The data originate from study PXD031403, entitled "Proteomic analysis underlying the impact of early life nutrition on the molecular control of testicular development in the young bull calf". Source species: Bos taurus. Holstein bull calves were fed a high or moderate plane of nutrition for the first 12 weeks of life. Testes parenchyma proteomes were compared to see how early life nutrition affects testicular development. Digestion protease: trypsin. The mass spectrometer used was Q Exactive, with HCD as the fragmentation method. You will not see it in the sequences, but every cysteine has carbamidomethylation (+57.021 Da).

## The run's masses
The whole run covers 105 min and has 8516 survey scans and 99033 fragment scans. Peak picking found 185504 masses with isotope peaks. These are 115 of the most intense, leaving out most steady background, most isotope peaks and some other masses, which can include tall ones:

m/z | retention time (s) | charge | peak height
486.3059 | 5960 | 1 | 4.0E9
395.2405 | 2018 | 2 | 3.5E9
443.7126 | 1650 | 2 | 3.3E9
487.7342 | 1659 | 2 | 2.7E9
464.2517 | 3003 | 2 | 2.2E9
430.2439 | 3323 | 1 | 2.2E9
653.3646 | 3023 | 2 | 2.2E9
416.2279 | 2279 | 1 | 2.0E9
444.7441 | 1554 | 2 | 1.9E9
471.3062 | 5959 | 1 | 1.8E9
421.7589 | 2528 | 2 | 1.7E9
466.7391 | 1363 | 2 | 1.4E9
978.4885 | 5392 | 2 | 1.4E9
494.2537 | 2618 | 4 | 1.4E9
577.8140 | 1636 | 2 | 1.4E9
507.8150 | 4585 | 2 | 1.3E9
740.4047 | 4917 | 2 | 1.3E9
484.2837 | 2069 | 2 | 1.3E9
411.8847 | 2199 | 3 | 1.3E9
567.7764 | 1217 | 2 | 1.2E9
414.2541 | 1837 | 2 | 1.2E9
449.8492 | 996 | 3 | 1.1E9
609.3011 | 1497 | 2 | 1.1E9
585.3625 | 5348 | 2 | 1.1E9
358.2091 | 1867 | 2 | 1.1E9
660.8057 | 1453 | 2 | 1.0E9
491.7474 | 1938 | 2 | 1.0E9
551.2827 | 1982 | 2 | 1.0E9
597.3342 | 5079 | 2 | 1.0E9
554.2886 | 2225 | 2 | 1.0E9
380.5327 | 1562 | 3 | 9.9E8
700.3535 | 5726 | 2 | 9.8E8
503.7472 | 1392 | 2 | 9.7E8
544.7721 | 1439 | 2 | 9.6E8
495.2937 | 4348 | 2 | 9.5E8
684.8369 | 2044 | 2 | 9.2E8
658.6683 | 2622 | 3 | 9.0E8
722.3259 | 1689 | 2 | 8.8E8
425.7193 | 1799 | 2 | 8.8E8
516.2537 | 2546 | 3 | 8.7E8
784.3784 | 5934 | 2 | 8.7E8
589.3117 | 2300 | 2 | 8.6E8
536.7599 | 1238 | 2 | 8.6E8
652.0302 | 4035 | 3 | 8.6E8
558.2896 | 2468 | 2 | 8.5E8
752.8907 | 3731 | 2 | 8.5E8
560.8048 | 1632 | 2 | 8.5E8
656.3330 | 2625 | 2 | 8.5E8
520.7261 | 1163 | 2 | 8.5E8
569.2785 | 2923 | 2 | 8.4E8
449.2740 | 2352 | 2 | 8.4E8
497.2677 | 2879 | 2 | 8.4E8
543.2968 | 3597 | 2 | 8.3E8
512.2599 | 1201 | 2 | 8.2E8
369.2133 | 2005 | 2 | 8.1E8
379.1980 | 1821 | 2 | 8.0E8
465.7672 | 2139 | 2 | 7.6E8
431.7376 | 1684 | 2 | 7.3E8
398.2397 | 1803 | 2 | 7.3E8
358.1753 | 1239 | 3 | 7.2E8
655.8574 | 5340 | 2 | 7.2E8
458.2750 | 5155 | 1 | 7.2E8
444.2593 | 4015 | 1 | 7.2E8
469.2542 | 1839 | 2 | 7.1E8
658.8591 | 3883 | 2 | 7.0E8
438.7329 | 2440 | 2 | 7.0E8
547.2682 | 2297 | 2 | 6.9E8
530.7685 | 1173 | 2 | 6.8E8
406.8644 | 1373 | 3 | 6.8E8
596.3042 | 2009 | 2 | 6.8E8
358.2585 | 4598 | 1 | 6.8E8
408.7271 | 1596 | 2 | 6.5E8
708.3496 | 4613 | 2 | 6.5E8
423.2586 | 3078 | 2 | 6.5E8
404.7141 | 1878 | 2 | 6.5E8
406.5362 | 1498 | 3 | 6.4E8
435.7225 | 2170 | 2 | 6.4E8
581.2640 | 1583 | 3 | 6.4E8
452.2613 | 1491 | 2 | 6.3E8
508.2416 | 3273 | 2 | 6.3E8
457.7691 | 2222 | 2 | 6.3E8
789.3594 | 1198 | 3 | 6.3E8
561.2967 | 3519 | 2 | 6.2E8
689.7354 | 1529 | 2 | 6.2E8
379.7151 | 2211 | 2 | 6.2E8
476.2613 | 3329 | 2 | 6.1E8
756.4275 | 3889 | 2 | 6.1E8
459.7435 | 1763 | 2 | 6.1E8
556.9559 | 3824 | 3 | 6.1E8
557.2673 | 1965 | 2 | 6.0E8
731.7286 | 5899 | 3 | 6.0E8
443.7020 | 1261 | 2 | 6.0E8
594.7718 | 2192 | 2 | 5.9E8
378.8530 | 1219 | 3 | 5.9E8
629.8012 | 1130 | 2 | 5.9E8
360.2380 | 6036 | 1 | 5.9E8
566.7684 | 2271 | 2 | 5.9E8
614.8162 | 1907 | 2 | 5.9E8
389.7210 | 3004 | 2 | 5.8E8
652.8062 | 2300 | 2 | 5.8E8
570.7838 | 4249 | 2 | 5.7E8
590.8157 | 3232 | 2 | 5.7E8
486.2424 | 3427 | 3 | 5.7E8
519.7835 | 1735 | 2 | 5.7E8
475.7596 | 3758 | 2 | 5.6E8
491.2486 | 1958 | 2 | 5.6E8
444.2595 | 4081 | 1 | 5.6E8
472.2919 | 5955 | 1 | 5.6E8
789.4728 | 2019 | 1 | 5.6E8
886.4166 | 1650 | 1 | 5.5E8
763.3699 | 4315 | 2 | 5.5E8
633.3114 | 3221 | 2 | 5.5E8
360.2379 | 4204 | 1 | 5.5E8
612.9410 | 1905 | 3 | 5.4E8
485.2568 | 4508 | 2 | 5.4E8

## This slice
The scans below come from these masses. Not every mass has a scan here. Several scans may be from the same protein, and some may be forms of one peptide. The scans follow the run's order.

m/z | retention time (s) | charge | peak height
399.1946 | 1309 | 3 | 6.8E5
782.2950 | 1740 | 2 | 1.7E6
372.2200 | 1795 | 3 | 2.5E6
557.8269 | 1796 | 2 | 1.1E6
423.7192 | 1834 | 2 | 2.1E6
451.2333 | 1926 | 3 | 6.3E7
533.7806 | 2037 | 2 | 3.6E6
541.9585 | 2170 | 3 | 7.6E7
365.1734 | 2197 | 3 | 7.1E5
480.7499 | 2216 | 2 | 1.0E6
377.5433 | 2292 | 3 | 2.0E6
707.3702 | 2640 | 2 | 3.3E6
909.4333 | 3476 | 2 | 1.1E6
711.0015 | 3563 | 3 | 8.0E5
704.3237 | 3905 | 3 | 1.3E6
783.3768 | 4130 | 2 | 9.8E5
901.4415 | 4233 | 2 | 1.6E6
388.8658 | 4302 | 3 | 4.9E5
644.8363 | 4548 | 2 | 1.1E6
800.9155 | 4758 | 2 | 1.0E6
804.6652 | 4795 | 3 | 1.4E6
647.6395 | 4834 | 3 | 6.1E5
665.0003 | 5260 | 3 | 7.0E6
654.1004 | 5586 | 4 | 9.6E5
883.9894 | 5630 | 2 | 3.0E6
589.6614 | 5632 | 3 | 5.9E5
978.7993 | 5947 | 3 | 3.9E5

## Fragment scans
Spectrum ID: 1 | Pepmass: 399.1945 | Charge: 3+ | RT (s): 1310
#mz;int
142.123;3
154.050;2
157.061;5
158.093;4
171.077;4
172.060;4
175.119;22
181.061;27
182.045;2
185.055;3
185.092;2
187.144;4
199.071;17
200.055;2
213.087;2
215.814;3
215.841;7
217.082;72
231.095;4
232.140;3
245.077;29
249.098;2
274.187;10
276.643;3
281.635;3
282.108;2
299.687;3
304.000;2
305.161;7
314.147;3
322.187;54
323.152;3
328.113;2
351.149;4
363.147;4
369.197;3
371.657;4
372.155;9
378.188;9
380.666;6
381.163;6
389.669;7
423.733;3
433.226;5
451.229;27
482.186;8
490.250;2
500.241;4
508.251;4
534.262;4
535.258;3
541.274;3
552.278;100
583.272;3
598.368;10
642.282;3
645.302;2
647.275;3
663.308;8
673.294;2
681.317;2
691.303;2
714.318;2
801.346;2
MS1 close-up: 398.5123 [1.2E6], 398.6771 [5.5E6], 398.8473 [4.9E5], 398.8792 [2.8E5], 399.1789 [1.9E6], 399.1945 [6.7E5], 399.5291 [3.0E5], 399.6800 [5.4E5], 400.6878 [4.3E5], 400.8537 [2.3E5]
Sequences that fit:
#1 ESDEHPNVIR, 85%
#2 anything else, 15%
What each peak is: 158.093 y1-NH3 | 175.119 y1 | 199.071 b2-H2O | 217.082 b2 | 299.687 y5 2+ | 423.733 y7-H2O 2+ | 490.250 y8 2+ | 598.368 y5

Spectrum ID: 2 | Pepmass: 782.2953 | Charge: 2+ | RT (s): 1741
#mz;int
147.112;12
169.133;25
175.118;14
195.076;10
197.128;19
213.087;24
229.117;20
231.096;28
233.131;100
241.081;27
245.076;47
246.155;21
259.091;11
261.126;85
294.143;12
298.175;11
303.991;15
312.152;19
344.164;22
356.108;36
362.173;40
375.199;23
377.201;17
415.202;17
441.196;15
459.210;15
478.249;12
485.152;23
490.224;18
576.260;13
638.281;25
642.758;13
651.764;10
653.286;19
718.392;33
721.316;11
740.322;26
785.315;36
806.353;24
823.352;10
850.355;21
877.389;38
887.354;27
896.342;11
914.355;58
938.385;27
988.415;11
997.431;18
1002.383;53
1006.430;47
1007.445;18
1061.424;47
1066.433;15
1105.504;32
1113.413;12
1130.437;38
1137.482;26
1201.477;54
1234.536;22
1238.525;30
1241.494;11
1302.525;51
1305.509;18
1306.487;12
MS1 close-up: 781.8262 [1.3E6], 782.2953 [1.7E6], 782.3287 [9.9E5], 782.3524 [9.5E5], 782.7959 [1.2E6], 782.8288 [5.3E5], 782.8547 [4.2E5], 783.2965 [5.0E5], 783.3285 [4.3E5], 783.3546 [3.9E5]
Sequences that fit:
#1 EEDEFEM[Oxidation]CTTEK, 99%
What each peak is: 147.112 y1 | 231.096 a2 | 241.081 b2-H2O | 259.091 b2 | 356.108 b3-H2O | 377.201 y3 | 478.249 y4 | 485.152 b4-H2O | 638.281 y5 | 721.316 y6-CH4SO | 785.315 y6 | 850.355 y7-CH4SO | 896.342 y7-H2O | 914.355 y7 | 997.431 y8-CH4SO | 1061.424 y8 | 1241.494 y10-CH4SO
Another precursor seems to contribute: M[Oxidation]LTAQDM[Oxidation]SYDEAR, 2+, precursor 781.82. Ions: 175.118 y1 | 246.155 y2 | 261.126 b2 | 362.173 b3 | 375.199 y3 | 490.224 y4 | 653.286 y5 | 740.322 y6 | 887.354 y7 | 1002.383 y8 | 1130.437 y9 | 1201.477 y10 | 1302.525 y11

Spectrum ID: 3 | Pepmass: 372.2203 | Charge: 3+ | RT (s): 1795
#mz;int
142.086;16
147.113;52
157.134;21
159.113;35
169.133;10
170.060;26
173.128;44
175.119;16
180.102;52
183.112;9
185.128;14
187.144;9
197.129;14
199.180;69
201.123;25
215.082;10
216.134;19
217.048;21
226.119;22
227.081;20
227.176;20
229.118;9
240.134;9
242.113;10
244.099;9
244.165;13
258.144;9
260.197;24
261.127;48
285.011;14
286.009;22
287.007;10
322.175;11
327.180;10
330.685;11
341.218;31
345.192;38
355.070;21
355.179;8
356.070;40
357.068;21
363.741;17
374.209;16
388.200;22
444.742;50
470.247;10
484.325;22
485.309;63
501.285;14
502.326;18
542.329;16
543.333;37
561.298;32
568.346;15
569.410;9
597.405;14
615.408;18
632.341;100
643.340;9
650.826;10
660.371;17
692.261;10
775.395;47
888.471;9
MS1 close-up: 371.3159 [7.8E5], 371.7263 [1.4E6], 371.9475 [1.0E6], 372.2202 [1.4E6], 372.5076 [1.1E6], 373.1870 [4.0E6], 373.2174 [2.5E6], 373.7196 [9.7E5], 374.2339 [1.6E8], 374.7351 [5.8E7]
Sequences that fit:
#1 LLLDQEQKK, 99%
What each peak is: 147.113 y1 | 199.180 a2 | 227.176 b2 | 258.144 y4-NH3 2+ | 322.175 y5-NH3 2+ | 330.685 y5 2+ | 388.200 y6 2+ | 444.742 y7 2+ | 501.285 y8 2+ | 643.340 y5-NH3 | 660.371 y5 | 775.395 y6 | 888.471 y7

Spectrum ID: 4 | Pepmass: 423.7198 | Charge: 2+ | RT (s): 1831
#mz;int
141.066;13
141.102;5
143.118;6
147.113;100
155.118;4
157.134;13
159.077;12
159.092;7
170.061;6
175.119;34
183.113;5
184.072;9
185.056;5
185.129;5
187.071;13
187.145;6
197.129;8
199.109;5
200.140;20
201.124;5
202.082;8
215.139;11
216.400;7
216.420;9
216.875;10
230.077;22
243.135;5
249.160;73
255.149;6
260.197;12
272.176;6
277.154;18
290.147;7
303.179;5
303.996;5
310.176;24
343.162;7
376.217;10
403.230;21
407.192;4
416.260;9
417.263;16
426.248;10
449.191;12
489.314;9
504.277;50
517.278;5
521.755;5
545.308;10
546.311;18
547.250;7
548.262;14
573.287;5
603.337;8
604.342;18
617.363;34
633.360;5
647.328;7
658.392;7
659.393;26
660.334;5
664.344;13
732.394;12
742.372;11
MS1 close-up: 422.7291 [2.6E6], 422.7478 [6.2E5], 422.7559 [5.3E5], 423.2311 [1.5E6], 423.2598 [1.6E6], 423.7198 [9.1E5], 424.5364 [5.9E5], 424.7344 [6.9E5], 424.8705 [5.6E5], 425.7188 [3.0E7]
Sequences that fit:
#1 NDLTLDR, 99%
What each peak is: 175.119 y1 | 202.082 a2 | 230.077 b2 | 290.147 y2 | 343.162 b3 | 403.230 y3 | 504.277 y4 | 617.363 y5 | 732.394 y6

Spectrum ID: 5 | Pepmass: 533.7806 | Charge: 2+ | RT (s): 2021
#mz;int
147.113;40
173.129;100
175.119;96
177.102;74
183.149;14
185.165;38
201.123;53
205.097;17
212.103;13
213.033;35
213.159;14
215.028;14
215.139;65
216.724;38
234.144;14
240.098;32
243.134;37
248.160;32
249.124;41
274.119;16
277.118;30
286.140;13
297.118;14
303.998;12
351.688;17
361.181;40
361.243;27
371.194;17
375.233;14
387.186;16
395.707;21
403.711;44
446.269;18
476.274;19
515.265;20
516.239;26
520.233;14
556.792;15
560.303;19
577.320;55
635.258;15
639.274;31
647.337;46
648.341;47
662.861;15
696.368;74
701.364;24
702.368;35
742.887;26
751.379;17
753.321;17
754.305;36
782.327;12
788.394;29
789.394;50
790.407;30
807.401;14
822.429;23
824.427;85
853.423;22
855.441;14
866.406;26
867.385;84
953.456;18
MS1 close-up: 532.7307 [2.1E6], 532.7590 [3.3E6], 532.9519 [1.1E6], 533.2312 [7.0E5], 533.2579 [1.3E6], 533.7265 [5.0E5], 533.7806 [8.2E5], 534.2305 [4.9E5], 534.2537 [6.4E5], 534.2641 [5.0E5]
Sequences that fit:
#1 LEQYSASIR, 99%
What each peak is: 175.119 y1 | 215.139 a2 | 243.134 b2 | 371.194 b3 | 375.233 y3 | 403.711 y7-H2O 2+ | 446.269 y4 | 516.239 b4-H2O | 696.368 y6 | 807.401 y7-NH3 | 824.427 y7 | 953.456 y8

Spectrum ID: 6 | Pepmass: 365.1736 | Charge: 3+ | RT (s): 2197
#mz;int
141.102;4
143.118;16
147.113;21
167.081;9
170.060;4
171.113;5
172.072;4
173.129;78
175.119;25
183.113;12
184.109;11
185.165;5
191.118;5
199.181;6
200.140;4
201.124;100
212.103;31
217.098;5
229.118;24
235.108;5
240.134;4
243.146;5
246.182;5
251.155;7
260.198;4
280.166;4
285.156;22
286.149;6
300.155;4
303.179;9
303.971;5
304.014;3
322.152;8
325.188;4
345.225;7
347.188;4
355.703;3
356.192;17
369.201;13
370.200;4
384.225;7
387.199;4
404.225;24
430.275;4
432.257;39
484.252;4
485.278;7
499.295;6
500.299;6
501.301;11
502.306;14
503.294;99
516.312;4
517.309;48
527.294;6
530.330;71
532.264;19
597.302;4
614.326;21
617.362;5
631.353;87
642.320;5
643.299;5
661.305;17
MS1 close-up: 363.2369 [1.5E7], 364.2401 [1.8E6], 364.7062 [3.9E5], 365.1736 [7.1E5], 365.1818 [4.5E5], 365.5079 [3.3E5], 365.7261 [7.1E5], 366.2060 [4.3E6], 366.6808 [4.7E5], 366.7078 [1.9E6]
Sequences that fit:
#1 FDGLEYGHR, 90%
What each peak is: 175.119 y1 | 235.108 a2 | 322.152 y5-H2O 2+ | 369.201 y3 | 532.264 y4 | 643.299 y5-H2O | 661.305 y5

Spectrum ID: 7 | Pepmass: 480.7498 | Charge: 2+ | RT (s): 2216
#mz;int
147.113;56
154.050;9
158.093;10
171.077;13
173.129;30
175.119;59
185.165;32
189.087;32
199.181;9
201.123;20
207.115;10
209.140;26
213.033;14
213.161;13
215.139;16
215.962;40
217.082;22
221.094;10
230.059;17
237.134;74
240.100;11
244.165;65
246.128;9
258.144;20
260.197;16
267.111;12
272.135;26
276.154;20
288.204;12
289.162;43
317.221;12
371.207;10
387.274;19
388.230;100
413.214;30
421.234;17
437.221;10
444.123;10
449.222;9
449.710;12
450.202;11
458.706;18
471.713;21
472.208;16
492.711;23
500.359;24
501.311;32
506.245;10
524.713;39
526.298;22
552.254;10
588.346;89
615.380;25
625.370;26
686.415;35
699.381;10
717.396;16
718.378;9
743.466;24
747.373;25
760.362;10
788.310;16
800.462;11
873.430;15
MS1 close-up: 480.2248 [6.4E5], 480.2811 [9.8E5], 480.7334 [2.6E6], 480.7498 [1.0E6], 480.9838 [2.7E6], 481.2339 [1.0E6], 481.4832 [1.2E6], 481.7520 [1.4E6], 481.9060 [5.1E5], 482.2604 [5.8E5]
Sequences that fit:
#1 CNADIVIR, 90%
What each peak is: 158.093 y1-NH3 | 175.119 y1 | 288.204 y2 | 387.274 y3 | 444.123 b4-NH3 | 500.359 y4 | 615.380 y5 | 686.415 y6 | 800.462 y7

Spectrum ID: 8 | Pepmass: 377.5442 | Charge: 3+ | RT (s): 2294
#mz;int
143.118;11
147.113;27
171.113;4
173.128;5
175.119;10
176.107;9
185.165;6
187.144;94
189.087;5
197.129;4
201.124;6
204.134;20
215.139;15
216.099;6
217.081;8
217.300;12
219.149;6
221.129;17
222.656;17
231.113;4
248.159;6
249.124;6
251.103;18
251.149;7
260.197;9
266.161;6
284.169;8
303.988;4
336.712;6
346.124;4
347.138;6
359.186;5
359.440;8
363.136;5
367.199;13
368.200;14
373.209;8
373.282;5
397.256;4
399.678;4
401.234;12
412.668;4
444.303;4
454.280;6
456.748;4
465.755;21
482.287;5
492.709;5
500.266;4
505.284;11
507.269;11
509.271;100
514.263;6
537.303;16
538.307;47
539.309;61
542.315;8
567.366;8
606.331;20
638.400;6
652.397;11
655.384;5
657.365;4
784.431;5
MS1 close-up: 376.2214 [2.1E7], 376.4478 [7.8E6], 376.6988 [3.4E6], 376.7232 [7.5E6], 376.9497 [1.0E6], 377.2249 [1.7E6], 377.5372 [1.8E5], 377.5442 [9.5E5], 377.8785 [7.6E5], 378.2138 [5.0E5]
Sequences that fit:
#1 LSEEIDRLR, 99%
What each peak is: 173.128 a2 | 175.119 y1 | 201.124 b2 | 222.656 y3 2+ | 336.712 y5 2+ | 346.124 internal SEE | 401.234 y6 2+ | 444.303 y3 | 456.748 y7-H2O 2+ | 465.755 y7 2+ | 500.266 y8-H2O 2+ | 509.271 y8 2+ | 514.263 internal EIDR | 655.384 y5-NH3 | 784.431 y6-NH3

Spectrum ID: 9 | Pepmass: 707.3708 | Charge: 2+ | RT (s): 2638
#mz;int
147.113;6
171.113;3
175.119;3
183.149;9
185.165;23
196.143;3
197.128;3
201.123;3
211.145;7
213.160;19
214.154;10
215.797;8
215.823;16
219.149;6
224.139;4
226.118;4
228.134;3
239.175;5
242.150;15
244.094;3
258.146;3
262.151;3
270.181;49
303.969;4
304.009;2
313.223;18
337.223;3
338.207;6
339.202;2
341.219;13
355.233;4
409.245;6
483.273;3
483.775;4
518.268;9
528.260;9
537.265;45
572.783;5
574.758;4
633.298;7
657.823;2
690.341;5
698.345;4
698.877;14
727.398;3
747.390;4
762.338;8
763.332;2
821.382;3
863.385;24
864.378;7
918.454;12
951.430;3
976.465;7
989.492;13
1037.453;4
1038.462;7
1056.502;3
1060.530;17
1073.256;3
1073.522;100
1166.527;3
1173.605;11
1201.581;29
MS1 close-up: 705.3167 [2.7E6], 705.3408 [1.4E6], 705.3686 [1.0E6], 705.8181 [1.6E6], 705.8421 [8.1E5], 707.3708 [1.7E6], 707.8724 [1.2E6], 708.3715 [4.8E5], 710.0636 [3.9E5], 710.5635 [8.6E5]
Sequences that fit:
#1 VLGAPLTEDQQSR, 99%
What each peak is: 171.113 internal LG | 175.119 y1 | 183.149 internal PL-CO | 185.165 a2 | 211.145 internal PL | 213.160 b2 | 226.118 internal GAP | 244.094 internal DQ | 262.151 y2 | 270.181 b3 | 313.223 a4 | 339.202 internal LGAP | 341.219 b4 | 518.268 y4 | 528.260 y9-H2O 2+ | 537.265 y9 2+ | 572.783 y10 2+ | 633.298 y5 | 762.338 y6 | 863.385 y7 | 976.465 y8 | 1056.502 y9-NH3 | 1073.522 y9 | 1201.581 y11
Another precursor seems to contribute: QLIAAGNTEELQK, 2+, precursor 707.88. Ions: 147.113 y1 | 242.150 b2 | 355.233 b3 | 747.390 y6 | 918.454 y8 | 989.492 y9 | 1060.530 y10 | 1173.605 y11

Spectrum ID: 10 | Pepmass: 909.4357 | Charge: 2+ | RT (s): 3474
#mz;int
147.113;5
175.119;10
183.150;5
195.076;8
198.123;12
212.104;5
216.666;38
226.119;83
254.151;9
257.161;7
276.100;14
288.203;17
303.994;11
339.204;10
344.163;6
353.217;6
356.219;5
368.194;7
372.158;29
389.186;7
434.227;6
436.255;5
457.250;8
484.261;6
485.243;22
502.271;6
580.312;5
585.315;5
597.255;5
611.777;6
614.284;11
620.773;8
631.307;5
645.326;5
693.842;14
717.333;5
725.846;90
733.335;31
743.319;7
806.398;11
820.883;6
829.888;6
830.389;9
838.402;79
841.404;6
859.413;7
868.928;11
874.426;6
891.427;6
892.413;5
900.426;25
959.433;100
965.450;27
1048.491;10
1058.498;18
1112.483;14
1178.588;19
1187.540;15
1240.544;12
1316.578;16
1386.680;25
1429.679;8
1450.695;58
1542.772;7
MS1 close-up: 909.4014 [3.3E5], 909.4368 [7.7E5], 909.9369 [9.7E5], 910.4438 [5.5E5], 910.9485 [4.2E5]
Sequences that fit:
#1 AAPQPLQM[Oxidation]GPCAYEIR, 95%
What each peak is: 175.119 y1 | 288.203 y2 | 339.204 internal QPL | 368.194 b4 | 436.255 internal PQPL | 580.312 y4 | 611.777 y10-H2O 2+ | 620.773 y10 2+ | 693.842 y12-CH4SO 2+ | 717.333 y12-NH3 2+ | 725.846 y12 2+ | 806.398 y14-CH4SO 2+ | 829.888 y14-NH3 2+ | 830.389 y14-NH3 2+ isotope | 838.402 y14 2+ | 900.426 precursor-H2O 2+ | 965.450 y8 | 1048.491 y9-CH4SO | 1112.483 y9 | 1240.544 y10 | 1386.680 y12-CH4SO | 1450.695 y12
Another precursor seems to contribute: QM[Oxidation]LLEEVPEPSDASEK, 2+, precursor 909.43. Ions: 147.113 y1 | 276.100 b2 | 389.186 b3 | 434.227 y4 | 502.271 b4 | 733.335 y7 | 959.433 y9 | 1058.498 y10 | 1187.540 y11 | 1316.578 y12 | 1429.679 y13

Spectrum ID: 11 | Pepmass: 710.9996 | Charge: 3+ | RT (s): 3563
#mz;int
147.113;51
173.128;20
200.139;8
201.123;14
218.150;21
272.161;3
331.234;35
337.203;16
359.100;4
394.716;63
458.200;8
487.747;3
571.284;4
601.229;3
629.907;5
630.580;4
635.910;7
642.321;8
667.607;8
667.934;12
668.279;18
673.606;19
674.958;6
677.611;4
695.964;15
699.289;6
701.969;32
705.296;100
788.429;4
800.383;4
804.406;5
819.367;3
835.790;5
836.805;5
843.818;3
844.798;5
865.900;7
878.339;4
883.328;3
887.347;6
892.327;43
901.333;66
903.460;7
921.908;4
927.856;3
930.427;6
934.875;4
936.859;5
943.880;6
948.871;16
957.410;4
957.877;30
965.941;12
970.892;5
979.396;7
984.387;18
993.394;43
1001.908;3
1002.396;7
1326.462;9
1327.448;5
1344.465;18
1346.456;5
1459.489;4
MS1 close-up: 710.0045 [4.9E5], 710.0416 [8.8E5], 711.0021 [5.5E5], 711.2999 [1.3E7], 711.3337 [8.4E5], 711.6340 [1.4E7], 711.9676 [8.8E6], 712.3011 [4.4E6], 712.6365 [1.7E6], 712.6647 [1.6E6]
Sequences that fit:
#1 SLAEMESSHQQVMQELQR, 90%
What each peak is: 173.128 a2 | 201.123 b2 | 272.161 b3 | 800.383 y13 2+ | 804.406 y6 | 865.900 y14 2+ | 903.460 y7 | 921.908 y15-NH3 2+ | 930.427 y15 2+ | 965.941 y16 2+

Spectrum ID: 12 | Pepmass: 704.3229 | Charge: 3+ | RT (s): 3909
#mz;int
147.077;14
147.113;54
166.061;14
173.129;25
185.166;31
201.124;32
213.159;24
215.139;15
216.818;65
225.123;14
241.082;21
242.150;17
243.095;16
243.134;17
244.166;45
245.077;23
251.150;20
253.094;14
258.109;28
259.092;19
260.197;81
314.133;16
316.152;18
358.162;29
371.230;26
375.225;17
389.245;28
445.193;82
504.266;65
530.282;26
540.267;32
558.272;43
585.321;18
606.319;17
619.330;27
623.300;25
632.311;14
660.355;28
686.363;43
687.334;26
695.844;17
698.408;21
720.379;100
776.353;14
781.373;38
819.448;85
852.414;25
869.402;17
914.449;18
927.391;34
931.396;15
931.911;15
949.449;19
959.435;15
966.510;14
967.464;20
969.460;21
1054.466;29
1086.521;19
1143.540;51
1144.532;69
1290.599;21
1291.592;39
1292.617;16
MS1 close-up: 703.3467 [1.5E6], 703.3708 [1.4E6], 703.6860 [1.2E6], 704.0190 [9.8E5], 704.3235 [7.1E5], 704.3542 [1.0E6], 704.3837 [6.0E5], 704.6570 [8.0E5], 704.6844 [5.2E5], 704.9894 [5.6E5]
Sequences that fit:
#1 SSTVSVHDPFSDASESSFPK, 90%
What each peak is: 147.077 a2 | 147.113 y1 | 244.166 y2 | 258.109 b3-H2O | 781.373 y7 | 852.414 y8 | 1054.466 y10 | 1144.532 b11
Another precursor seems to contribute: IVDRIDSDGDGFVTTEELK, 3+, precursor 703.68. Ions: 213.159 b2 | 260.197 y2 | 619.330 y5 | 720.379 y6 | 819.448 y7 | 966.510 y8 | 1290.599 b12

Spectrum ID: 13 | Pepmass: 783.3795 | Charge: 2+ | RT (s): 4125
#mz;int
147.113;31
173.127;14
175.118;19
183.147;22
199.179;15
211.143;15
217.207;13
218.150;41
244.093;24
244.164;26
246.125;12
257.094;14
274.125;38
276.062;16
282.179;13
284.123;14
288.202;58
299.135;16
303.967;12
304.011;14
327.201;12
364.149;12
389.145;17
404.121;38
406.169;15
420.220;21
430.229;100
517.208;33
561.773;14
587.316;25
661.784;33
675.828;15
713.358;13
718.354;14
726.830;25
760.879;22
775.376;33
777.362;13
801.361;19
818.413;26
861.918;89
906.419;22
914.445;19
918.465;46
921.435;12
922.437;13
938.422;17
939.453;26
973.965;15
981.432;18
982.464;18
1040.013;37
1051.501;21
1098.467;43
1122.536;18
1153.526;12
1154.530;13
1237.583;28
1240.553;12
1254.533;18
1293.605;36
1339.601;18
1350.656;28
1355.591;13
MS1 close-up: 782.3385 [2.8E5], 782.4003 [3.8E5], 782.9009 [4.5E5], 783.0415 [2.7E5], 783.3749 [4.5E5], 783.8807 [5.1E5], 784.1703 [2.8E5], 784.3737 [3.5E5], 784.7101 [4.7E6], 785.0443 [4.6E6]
Sequences that fit:
#1 LPTGVCYGMPSDLR, 99%
What each peak is: 175.118 y1 | 183.147 a2 | 211.143 b2 | 288.202 y2 | 587.316 y5 | 718.354 y6 | 726.830 y13 2+ | 775.376 y7 | 938.422 y8 | 1098.467 y9 | 1355.591 y12

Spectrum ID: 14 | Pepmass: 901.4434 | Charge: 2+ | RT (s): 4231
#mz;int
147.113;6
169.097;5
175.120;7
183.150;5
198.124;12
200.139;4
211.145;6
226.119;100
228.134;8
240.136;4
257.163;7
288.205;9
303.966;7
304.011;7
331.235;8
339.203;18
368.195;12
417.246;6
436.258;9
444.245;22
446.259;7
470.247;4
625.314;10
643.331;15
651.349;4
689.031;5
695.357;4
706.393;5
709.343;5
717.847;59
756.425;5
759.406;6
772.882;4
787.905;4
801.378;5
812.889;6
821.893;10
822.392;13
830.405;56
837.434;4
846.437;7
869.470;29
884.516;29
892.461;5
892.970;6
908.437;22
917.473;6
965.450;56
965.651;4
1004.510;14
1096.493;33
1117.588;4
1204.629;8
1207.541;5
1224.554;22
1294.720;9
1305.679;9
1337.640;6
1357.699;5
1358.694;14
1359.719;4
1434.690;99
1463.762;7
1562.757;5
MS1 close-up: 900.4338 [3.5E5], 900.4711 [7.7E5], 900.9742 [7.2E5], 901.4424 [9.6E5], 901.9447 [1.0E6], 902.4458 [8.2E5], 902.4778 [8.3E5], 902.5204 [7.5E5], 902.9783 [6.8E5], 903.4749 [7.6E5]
Relative to scan 10, the neutral mass is about 15.98 Da lighter. Recurring here: scan 10's b4, y1, y2 and y8. Shifted by that mass, divided by the ion's charge: scan 10's y9 to 1096.493, y10 to 1224.554, y12 to 1434.690, y12 2+ to 717.847, y14 2+ to 830.405.
Sequences that fit:
#1 AAPQPLQMGPCAYEIR, 99%
What each peak is: 169.097 internal AP | 175.120 y1 | 183.150 internal PL-CO | 198.124 internal PQ-CO | 211.145 internal PL | 226.119 internal PQ | 240.136 b3 | 288.205 y2 | 339.203 internal QPL | 368.195 b4 | 417.246 y3 | 436.258 internal PQPL | 470.247 internal PLQM | 651.349 y5 | 695.357 internal PQPLQM | 706.393 b7 | 709.343 y12-NH3 2+ | 717.847 y12 2+ | 772.882 y13-H2O 2+ | 821.893 y14-NH3 2+ | 822.392 y14-NH3 2+ isotope | 830.405 y14 2+ | 837.434 b8 | 908.437 y7 | 965.450 y8 | 1096.493 y9 | 1207.541 y10-NH3 | 1224.554 y10 | 1337.640 y11 | 1434.690 y12 | 1562.757 y13

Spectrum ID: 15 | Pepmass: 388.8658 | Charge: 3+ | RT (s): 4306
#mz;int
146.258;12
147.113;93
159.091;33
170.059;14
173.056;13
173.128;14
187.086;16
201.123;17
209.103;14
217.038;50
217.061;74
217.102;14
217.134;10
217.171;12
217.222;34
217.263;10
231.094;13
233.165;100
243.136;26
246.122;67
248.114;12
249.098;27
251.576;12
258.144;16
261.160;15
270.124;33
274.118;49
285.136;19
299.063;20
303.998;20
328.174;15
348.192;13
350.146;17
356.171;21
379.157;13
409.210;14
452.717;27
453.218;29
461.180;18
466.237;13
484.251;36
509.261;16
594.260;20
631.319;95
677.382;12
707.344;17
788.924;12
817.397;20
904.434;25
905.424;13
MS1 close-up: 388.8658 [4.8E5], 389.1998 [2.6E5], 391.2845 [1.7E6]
Sequences that fit:
#1 FLSWFHAEK, 99%
What each peak is: 147.113 y1 | 159.091 imm(W) | 233.165 a2 | 258.144 y2-H2O | 261.160 b2 | 348.192 b3 | 356.171 internal FHA | 452.717 y7 2+ | 453.218 y7 2+ isotope | 466.237 y4-H2O | 484.251 y4 | 509.261 y8 2+ | 631.319 y5 | 817.397 y6 | 904.434 y7

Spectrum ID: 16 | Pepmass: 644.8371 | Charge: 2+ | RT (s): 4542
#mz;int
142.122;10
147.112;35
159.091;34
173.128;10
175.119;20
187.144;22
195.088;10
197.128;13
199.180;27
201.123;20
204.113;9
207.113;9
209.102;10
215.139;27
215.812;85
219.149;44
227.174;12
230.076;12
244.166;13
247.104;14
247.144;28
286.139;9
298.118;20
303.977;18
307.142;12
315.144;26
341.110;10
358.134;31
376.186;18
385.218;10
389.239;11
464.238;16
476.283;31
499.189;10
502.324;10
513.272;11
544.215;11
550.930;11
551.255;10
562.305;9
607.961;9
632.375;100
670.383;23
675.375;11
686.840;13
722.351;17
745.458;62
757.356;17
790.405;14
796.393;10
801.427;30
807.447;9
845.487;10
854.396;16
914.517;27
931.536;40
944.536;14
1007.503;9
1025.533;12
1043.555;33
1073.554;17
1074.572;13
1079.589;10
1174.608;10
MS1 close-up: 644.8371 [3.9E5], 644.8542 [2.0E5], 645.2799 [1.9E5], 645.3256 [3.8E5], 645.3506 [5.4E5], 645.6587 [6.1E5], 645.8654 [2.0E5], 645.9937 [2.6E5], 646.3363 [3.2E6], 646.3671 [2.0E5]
Sequences that fit:
#1 DNQWLGVTLSR, 99%
What each peak is: 159.091 imm(W) | 175.119 y1 | 230.076 b2 | 341.110 b3-NH3 | 358.134 b3 | 476.283 y4 | 544.215 b4 | 632.375 y6 | 745.458 y7 | 914.517 y8-NH3 | 931.536 y8

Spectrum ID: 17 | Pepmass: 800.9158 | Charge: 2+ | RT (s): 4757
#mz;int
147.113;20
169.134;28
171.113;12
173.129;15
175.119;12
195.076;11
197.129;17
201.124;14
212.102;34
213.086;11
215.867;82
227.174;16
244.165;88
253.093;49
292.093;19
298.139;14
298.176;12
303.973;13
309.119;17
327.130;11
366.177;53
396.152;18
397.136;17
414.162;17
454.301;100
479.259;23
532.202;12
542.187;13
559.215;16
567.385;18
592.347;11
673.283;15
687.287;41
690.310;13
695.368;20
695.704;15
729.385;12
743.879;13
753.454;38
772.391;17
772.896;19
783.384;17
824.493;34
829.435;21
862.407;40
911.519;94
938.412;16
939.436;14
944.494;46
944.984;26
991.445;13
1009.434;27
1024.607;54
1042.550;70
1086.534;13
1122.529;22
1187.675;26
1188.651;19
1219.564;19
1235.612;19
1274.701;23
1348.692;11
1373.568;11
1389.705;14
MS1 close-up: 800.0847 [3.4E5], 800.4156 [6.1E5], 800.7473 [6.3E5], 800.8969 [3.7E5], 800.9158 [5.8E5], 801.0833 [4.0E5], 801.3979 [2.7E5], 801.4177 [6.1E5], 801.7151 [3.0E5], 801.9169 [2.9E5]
Sequences that fit:
#1 NPDSYLSAGEIPLPK, 99%
What each peak is: 147.113 y1 | 173.129 internal LS-CO | 195.076 b2-NH3 | 201.124 internal LS | 212.102 b2 | 213.086 internal PD | 244.165 y2 | 309.119 b3-H2O | 327.130 b3 | 396.152 b4-H2O | 397.136 b4-NH3 | 414.162 b4 | 454.301 y4 | 559.215 b5-H2O | 567.385 y5 | 673.283 b6-NH3 | 690.310 b6 | 695.368 y13 2+ | 753.454 y7 | 824.493 y8 | 911.519 y9 | 1024.607 y10 | 1187.675 y11 | 1274.701 y12 | 1389.705 y13
Another precursor seems to contribute: DHLLLATMEAMNGGK, 2+, precursor 800.90. Ions: 253.093 b2 | 366.177 b3 | 479.259 b4 | 592.347 b5 | 938.412 y9 | 1122.529 y11 | 1235.612 y12 | 1348.692 y13

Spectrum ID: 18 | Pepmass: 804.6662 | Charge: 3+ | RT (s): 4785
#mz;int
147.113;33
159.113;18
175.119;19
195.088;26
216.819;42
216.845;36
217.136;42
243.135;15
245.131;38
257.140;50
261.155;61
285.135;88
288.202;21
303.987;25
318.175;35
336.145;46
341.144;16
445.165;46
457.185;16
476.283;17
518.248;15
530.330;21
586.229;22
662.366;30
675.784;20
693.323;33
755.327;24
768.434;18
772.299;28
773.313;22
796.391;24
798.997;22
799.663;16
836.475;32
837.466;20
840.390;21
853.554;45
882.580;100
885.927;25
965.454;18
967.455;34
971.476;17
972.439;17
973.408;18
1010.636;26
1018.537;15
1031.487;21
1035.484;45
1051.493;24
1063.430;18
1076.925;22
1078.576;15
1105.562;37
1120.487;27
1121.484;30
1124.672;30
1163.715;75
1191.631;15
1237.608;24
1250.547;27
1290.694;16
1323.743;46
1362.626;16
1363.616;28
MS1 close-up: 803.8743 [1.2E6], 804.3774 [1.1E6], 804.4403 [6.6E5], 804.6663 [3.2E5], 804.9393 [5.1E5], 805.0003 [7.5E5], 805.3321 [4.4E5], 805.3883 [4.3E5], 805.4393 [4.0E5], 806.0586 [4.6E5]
Sequences that fit:
#1 HGFDEWFGSPN[Deamidated]CHFGPYDNK, 75%
#2 HGFDEWFGSPNCHFGPYDNK via the M+1 peak, 10%
#3 anything else, 15%
What each peak is, taking the likeliest candidate: 147.113 y1 | 195.088 b2 | 261.155 y2 | 457.185 b4 | 586.229 b5 | 693.323 y6 | 772.299 b6 | 798.997 precursor-NH3 3+ | 840.390 y7 | 1063.430 b9

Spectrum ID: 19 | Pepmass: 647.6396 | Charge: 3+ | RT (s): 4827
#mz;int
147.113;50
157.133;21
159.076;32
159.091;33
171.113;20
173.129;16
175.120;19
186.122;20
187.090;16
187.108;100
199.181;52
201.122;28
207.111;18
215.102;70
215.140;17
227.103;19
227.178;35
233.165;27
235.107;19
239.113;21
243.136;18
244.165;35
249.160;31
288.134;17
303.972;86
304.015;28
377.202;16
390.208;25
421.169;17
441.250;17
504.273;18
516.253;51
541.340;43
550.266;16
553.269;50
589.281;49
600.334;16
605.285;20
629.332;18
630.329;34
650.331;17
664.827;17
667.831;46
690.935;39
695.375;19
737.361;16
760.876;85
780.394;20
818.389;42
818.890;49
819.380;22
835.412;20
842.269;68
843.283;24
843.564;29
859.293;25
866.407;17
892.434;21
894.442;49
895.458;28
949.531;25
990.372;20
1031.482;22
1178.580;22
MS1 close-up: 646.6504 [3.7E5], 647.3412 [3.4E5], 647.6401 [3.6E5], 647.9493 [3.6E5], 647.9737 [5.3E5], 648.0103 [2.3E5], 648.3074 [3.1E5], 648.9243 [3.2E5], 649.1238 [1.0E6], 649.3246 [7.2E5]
Sequences that fit:
#1 ASFDWGVFHNQVYGGTR, 99%
What each peak is: 159.076 b2 | 159.091 imm(W) | 175.120 y1 | 288.134 b3-H2O | 390.208 y4 | 421.169 b4 | 516.253 y9 2+ | 553.269 y5 | 630.329 y11-H2O 2+ | 667.831 y12 2+ | 760.876 y13 2+ | 780.394 y7 | 818.389 y14 2+ | 818.890 y14 2+ isotope | 894.442 y8 | 1031.482 y9 | 1178.580 y10

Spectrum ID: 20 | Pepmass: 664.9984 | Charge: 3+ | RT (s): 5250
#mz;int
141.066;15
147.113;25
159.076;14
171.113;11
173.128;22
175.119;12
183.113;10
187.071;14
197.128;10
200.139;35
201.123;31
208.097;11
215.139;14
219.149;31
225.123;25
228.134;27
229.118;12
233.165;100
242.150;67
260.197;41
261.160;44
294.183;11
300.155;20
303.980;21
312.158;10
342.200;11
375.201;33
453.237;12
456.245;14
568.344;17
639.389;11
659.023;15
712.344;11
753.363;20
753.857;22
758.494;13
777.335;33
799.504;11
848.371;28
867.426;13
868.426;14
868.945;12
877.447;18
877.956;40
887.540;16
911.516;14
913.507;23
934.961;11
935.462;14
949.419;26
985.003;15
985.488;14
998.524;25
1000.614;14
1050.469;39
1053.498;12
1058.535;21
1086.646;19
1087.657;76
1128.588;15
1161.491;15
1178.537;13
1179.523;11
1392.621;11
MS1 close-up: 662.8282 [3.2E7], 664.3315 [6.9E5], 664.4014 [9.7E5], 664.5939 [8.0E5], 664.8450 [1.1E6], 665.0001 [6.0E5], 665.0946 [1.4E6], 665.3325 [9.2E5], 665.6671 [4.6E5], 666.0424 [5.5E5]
Sequences that fit:
#1 LFNILDVQTTAGECHFK, 99%
What each peak is: 147.113 y1 | 233.165 a2 | 261.160 b2 | 294.183 y2 | 342.200 internal ILD | 375.201 b3 | 456.245 internal NILD | 753.363 y13 2+ | 777.335 y6 | 848.371 y7 | 949.419 y8 | 1050.469 y9 | 1128.588 b10-NH3 | 1161.491 y10-NH3 | 1178.537 y10 | 1392.621 y12

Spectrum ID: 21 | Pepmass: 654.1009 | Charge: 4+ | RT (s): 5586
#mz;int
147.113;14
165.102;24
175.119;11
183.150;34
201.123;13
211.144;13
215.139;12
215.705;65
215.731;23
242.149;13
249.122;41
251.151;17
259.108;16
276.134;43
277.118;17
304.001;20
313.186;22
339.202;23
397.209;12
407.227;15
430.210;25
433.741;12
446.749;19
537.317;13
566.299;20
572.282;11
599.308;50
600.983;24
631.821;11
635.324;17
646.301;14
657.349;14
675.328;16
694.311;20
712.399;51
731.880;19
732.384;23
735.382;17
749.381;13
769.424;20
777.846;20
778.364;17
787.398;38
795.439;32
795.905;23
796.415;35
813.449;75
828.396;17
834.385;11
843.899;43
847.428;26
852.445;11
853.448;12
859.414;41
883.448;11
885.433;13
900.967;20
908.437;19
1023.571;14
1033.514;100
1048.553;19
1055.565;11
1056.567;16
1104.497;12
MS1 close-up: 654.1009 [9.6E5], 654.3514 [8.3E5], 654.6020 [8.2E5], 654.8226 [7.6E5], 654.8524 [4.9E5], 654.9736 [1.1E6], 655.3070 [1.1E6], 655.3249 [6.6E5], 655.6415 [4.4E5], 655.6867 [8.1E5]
Sequences that fit:
#1 DVRDILTPIQIEATYHLGHHVVS, 90%
What each peak is: 339.202 internal PIQ | 407.227 b7 2+ | 446.749 b8-H2O 2+ | 566.299 y10-H2O 2+ | 599.308 b5 | 600.983 y16 3+ | 635.324 y6 | 675.328 y12 2+ | 712.399 b6 | 731.880 y13 2+ | 732.384 y13 2+ isotope | 787.398 y14-NH3 2+ | 795.439 b7-H2O | 795.905 y14 2+ | 796.415 b7-NH3 | 813.449 b7 | 852.445 y15 2+ | 900.967 y16 2+ | 1023.571 b9 | 1048.553 y9 | 1055.565 y19-H2O 2+

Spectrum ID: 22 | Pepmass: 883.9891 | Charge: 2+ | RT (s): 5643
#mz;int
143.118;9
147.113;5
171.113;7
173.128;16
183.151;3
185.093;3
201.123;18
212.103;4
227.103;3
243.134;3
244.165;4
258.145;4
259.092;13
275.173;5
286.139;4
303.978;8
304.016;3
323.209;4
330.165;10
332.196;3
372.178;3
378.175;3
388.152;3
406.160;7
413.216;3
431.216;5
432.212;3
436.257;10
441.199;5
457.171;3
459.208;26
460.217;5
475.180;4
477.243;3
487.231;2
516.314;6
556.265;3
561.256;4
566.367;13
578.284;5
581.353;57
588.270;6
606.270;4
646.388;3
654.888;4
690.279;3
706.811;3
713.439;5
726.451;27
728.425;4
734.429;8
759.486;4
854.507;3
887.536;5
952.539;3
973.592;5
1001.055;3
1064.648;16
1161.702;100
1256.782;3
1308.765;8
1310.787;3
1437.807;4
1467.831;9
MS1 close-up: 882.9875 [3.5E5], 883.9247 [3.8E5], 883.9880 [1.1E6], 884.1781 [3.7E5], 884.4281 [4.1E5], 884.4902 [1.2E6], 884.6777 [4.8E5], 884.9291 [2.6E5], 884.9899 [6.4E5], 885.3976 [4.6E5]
Sequences that fit:
#1 SIEEFPPLQPILQQK, 99%
What each peak is: 147.113 y1 | 173.128 a2 | 201.123 b2 | 243.134 internal IE | 258.145 y2-NH3 | 259.092 internal EE | 275.173 y2 | 330.165 b3 | 372.178 internal IEE | 388.152 internal EEF-H2O | 406.160 internal EEF | 431.216 a4 | 436.257 internal PPLQ | 441.199 b4-H2O | 459.208 b4 | 516.314 y4 | 578.284 a5 | 581.353 y10 2+ | 588.270 b5-H2O | 606.270 b5 | 646.388 internal PPLQPI | 654.888 y11 2+ | 726.451 y6 | 854.507 y7 | 1064.648 y9 | 1161.702 y10 | 1308.765 y11 | 1437.807 y12

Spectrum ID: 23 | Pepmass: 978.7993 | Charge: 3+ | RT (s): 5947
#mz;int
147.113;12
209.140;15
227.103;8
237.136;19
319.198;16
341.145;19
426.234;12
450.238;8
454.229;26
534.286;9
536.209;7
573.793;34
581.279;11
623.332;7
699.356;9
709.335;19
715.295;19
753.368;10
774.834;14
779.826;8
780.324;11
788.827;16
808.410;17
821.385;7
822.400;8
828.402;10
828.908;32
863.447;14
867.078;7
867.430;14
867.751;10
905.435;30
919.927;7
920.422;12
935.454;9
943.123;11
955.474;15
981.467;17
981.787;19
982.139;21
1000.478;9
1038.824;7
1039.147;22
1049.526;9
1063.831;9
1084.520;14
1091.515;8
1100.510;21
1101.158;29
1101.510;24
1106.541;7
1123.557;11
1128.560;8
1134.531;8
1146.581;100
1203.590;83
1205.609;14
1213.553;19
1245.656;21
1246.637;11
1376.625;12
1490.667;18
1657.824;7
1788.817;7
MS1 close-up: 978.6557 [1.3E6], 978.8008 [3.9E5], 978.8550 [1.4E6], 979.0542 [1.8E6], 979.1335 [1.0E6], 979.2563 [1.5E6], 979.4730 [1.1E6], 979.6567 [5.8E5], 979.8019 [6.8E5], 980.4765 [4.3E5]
Sequences that fit:
#1 AEGNGNM[Oxidation]HITLCDFIVPWDTLSATQK, 90%
What each peak is: 147.113 y1 | 534.286 y5 | 573.793 y10 2+ | 623.332 y11 2+ | 715.295 b13 2+ | 779.826 b14-H2O 2+ | 780.324 b14-NH3 2+ | 788.827 b14 2+ | 863.447 y8 | 1049.526 y9 | 1128.560 y10-H2O | 1146.581 y10 | 1245.656 y11 | 1788.817 b16

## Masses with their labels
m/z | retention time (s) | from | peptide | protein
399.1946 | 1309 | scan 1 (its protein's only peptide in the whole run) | ESDEHPNVIR | ERN1 (rests on one peptide)
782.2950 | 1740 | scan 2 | EEDEFEM[Oxidation]CTTEK | ITGA4
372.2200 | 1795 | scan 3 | LLLDQEQKK | DNAJC8
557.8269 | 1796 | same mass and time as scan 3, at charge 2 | LLLDQEQKK | DNAJC8
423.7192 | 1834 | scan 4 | NDLTLDR | APOBEC3F
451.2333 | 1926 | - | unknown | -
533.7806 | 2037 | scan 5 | LEQYSASIR | APOBEC3F
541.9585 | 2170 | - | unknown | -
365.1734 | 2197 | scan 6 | FDGLEYGHR | QRSL1
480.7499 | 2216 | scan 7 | CNADIVIR | TIMP2
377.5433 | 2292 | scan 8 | LSEEIDRLR | TRIOBP
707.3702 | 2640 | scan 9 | VLGAPLTEDQQSR | TRIOBP
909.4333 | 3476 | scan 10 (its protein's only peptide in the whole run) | AAPQPLQM[Oxidation]GPCAYEIR | CHCHD10 (rests on one peptide)
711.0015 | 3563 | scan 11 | SLAEMESSHQQVMQELQR | TRIOBP
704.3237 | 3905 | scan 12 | SSTVSVHDPFSDASESSFPK | ARID1B
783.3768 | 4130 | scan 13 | LPTGVCYGMPSDLR | ITGA4
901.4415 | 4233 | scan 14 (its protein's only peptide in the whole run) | AAPQPLQMGPCAYEIR | CHCHD10 (rests on one peptide)
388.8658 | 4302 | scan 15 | FLSWFHAEK | APOBEC3F
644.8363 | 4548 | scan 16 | DNQWLGVTLSR | ITGA4
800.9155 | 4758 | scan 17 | NPDSYLSAGEIPLPK | GPR107
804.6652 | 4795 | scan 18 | HGFDEWFGSPN[Deamidated]CHFGPYDNK (uncertain) | GALNS
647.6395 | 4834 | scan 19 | ASFDWGVFHNQVYGGTR | APOBEC3F
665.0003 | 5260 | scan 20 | LFNILDVQTTAGECHFK | ITGA4
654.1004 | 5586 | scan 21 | DVRDILTPIQIEATYHLGHHVVS | ITGA4
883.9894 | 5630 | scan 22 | SIEEFPPLQPILQQK | ITGA4
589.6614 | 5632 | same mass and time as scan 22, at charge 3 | SIEEFPPLQPILQQK | ITGA4
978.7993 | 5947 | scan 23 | AEGNGNM[Oxidation]HITLCDFIVPWDTLSATQK | TIMP2

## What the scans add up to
- Scans 2, 13, 16, 20, 21 and 22: 6 peptides of Integrin subunit alpha 4 (ITGA4, F1MEF6). These scans cover residues 123-133, 160-173, 567-589, 592-606, 793-804 and 839-855 of its 1033 residues.
- Scans 4, 5, 15 and 19: 4 peptides of single-stranded DNA cytosine deaminase (APOBEC3F, A0FDH2). These scans cover residues 60-76, 83-91, 242-248 and 366-374 of its 385 residues.
- Scans 7 and 23: 2 peptides of Metalloproteinase inhibitor 2 (TIMP2, P16368). These scans cover residues 39-46 and 116-141 of its 220 residues.
- Scans 8, 9 and 11: 3 peptides of TRIO and F-actin binding protein (TRIOBP, F6RV75). These scans cover residues 293-305, 398-415 and 535-543 of its 649 residues.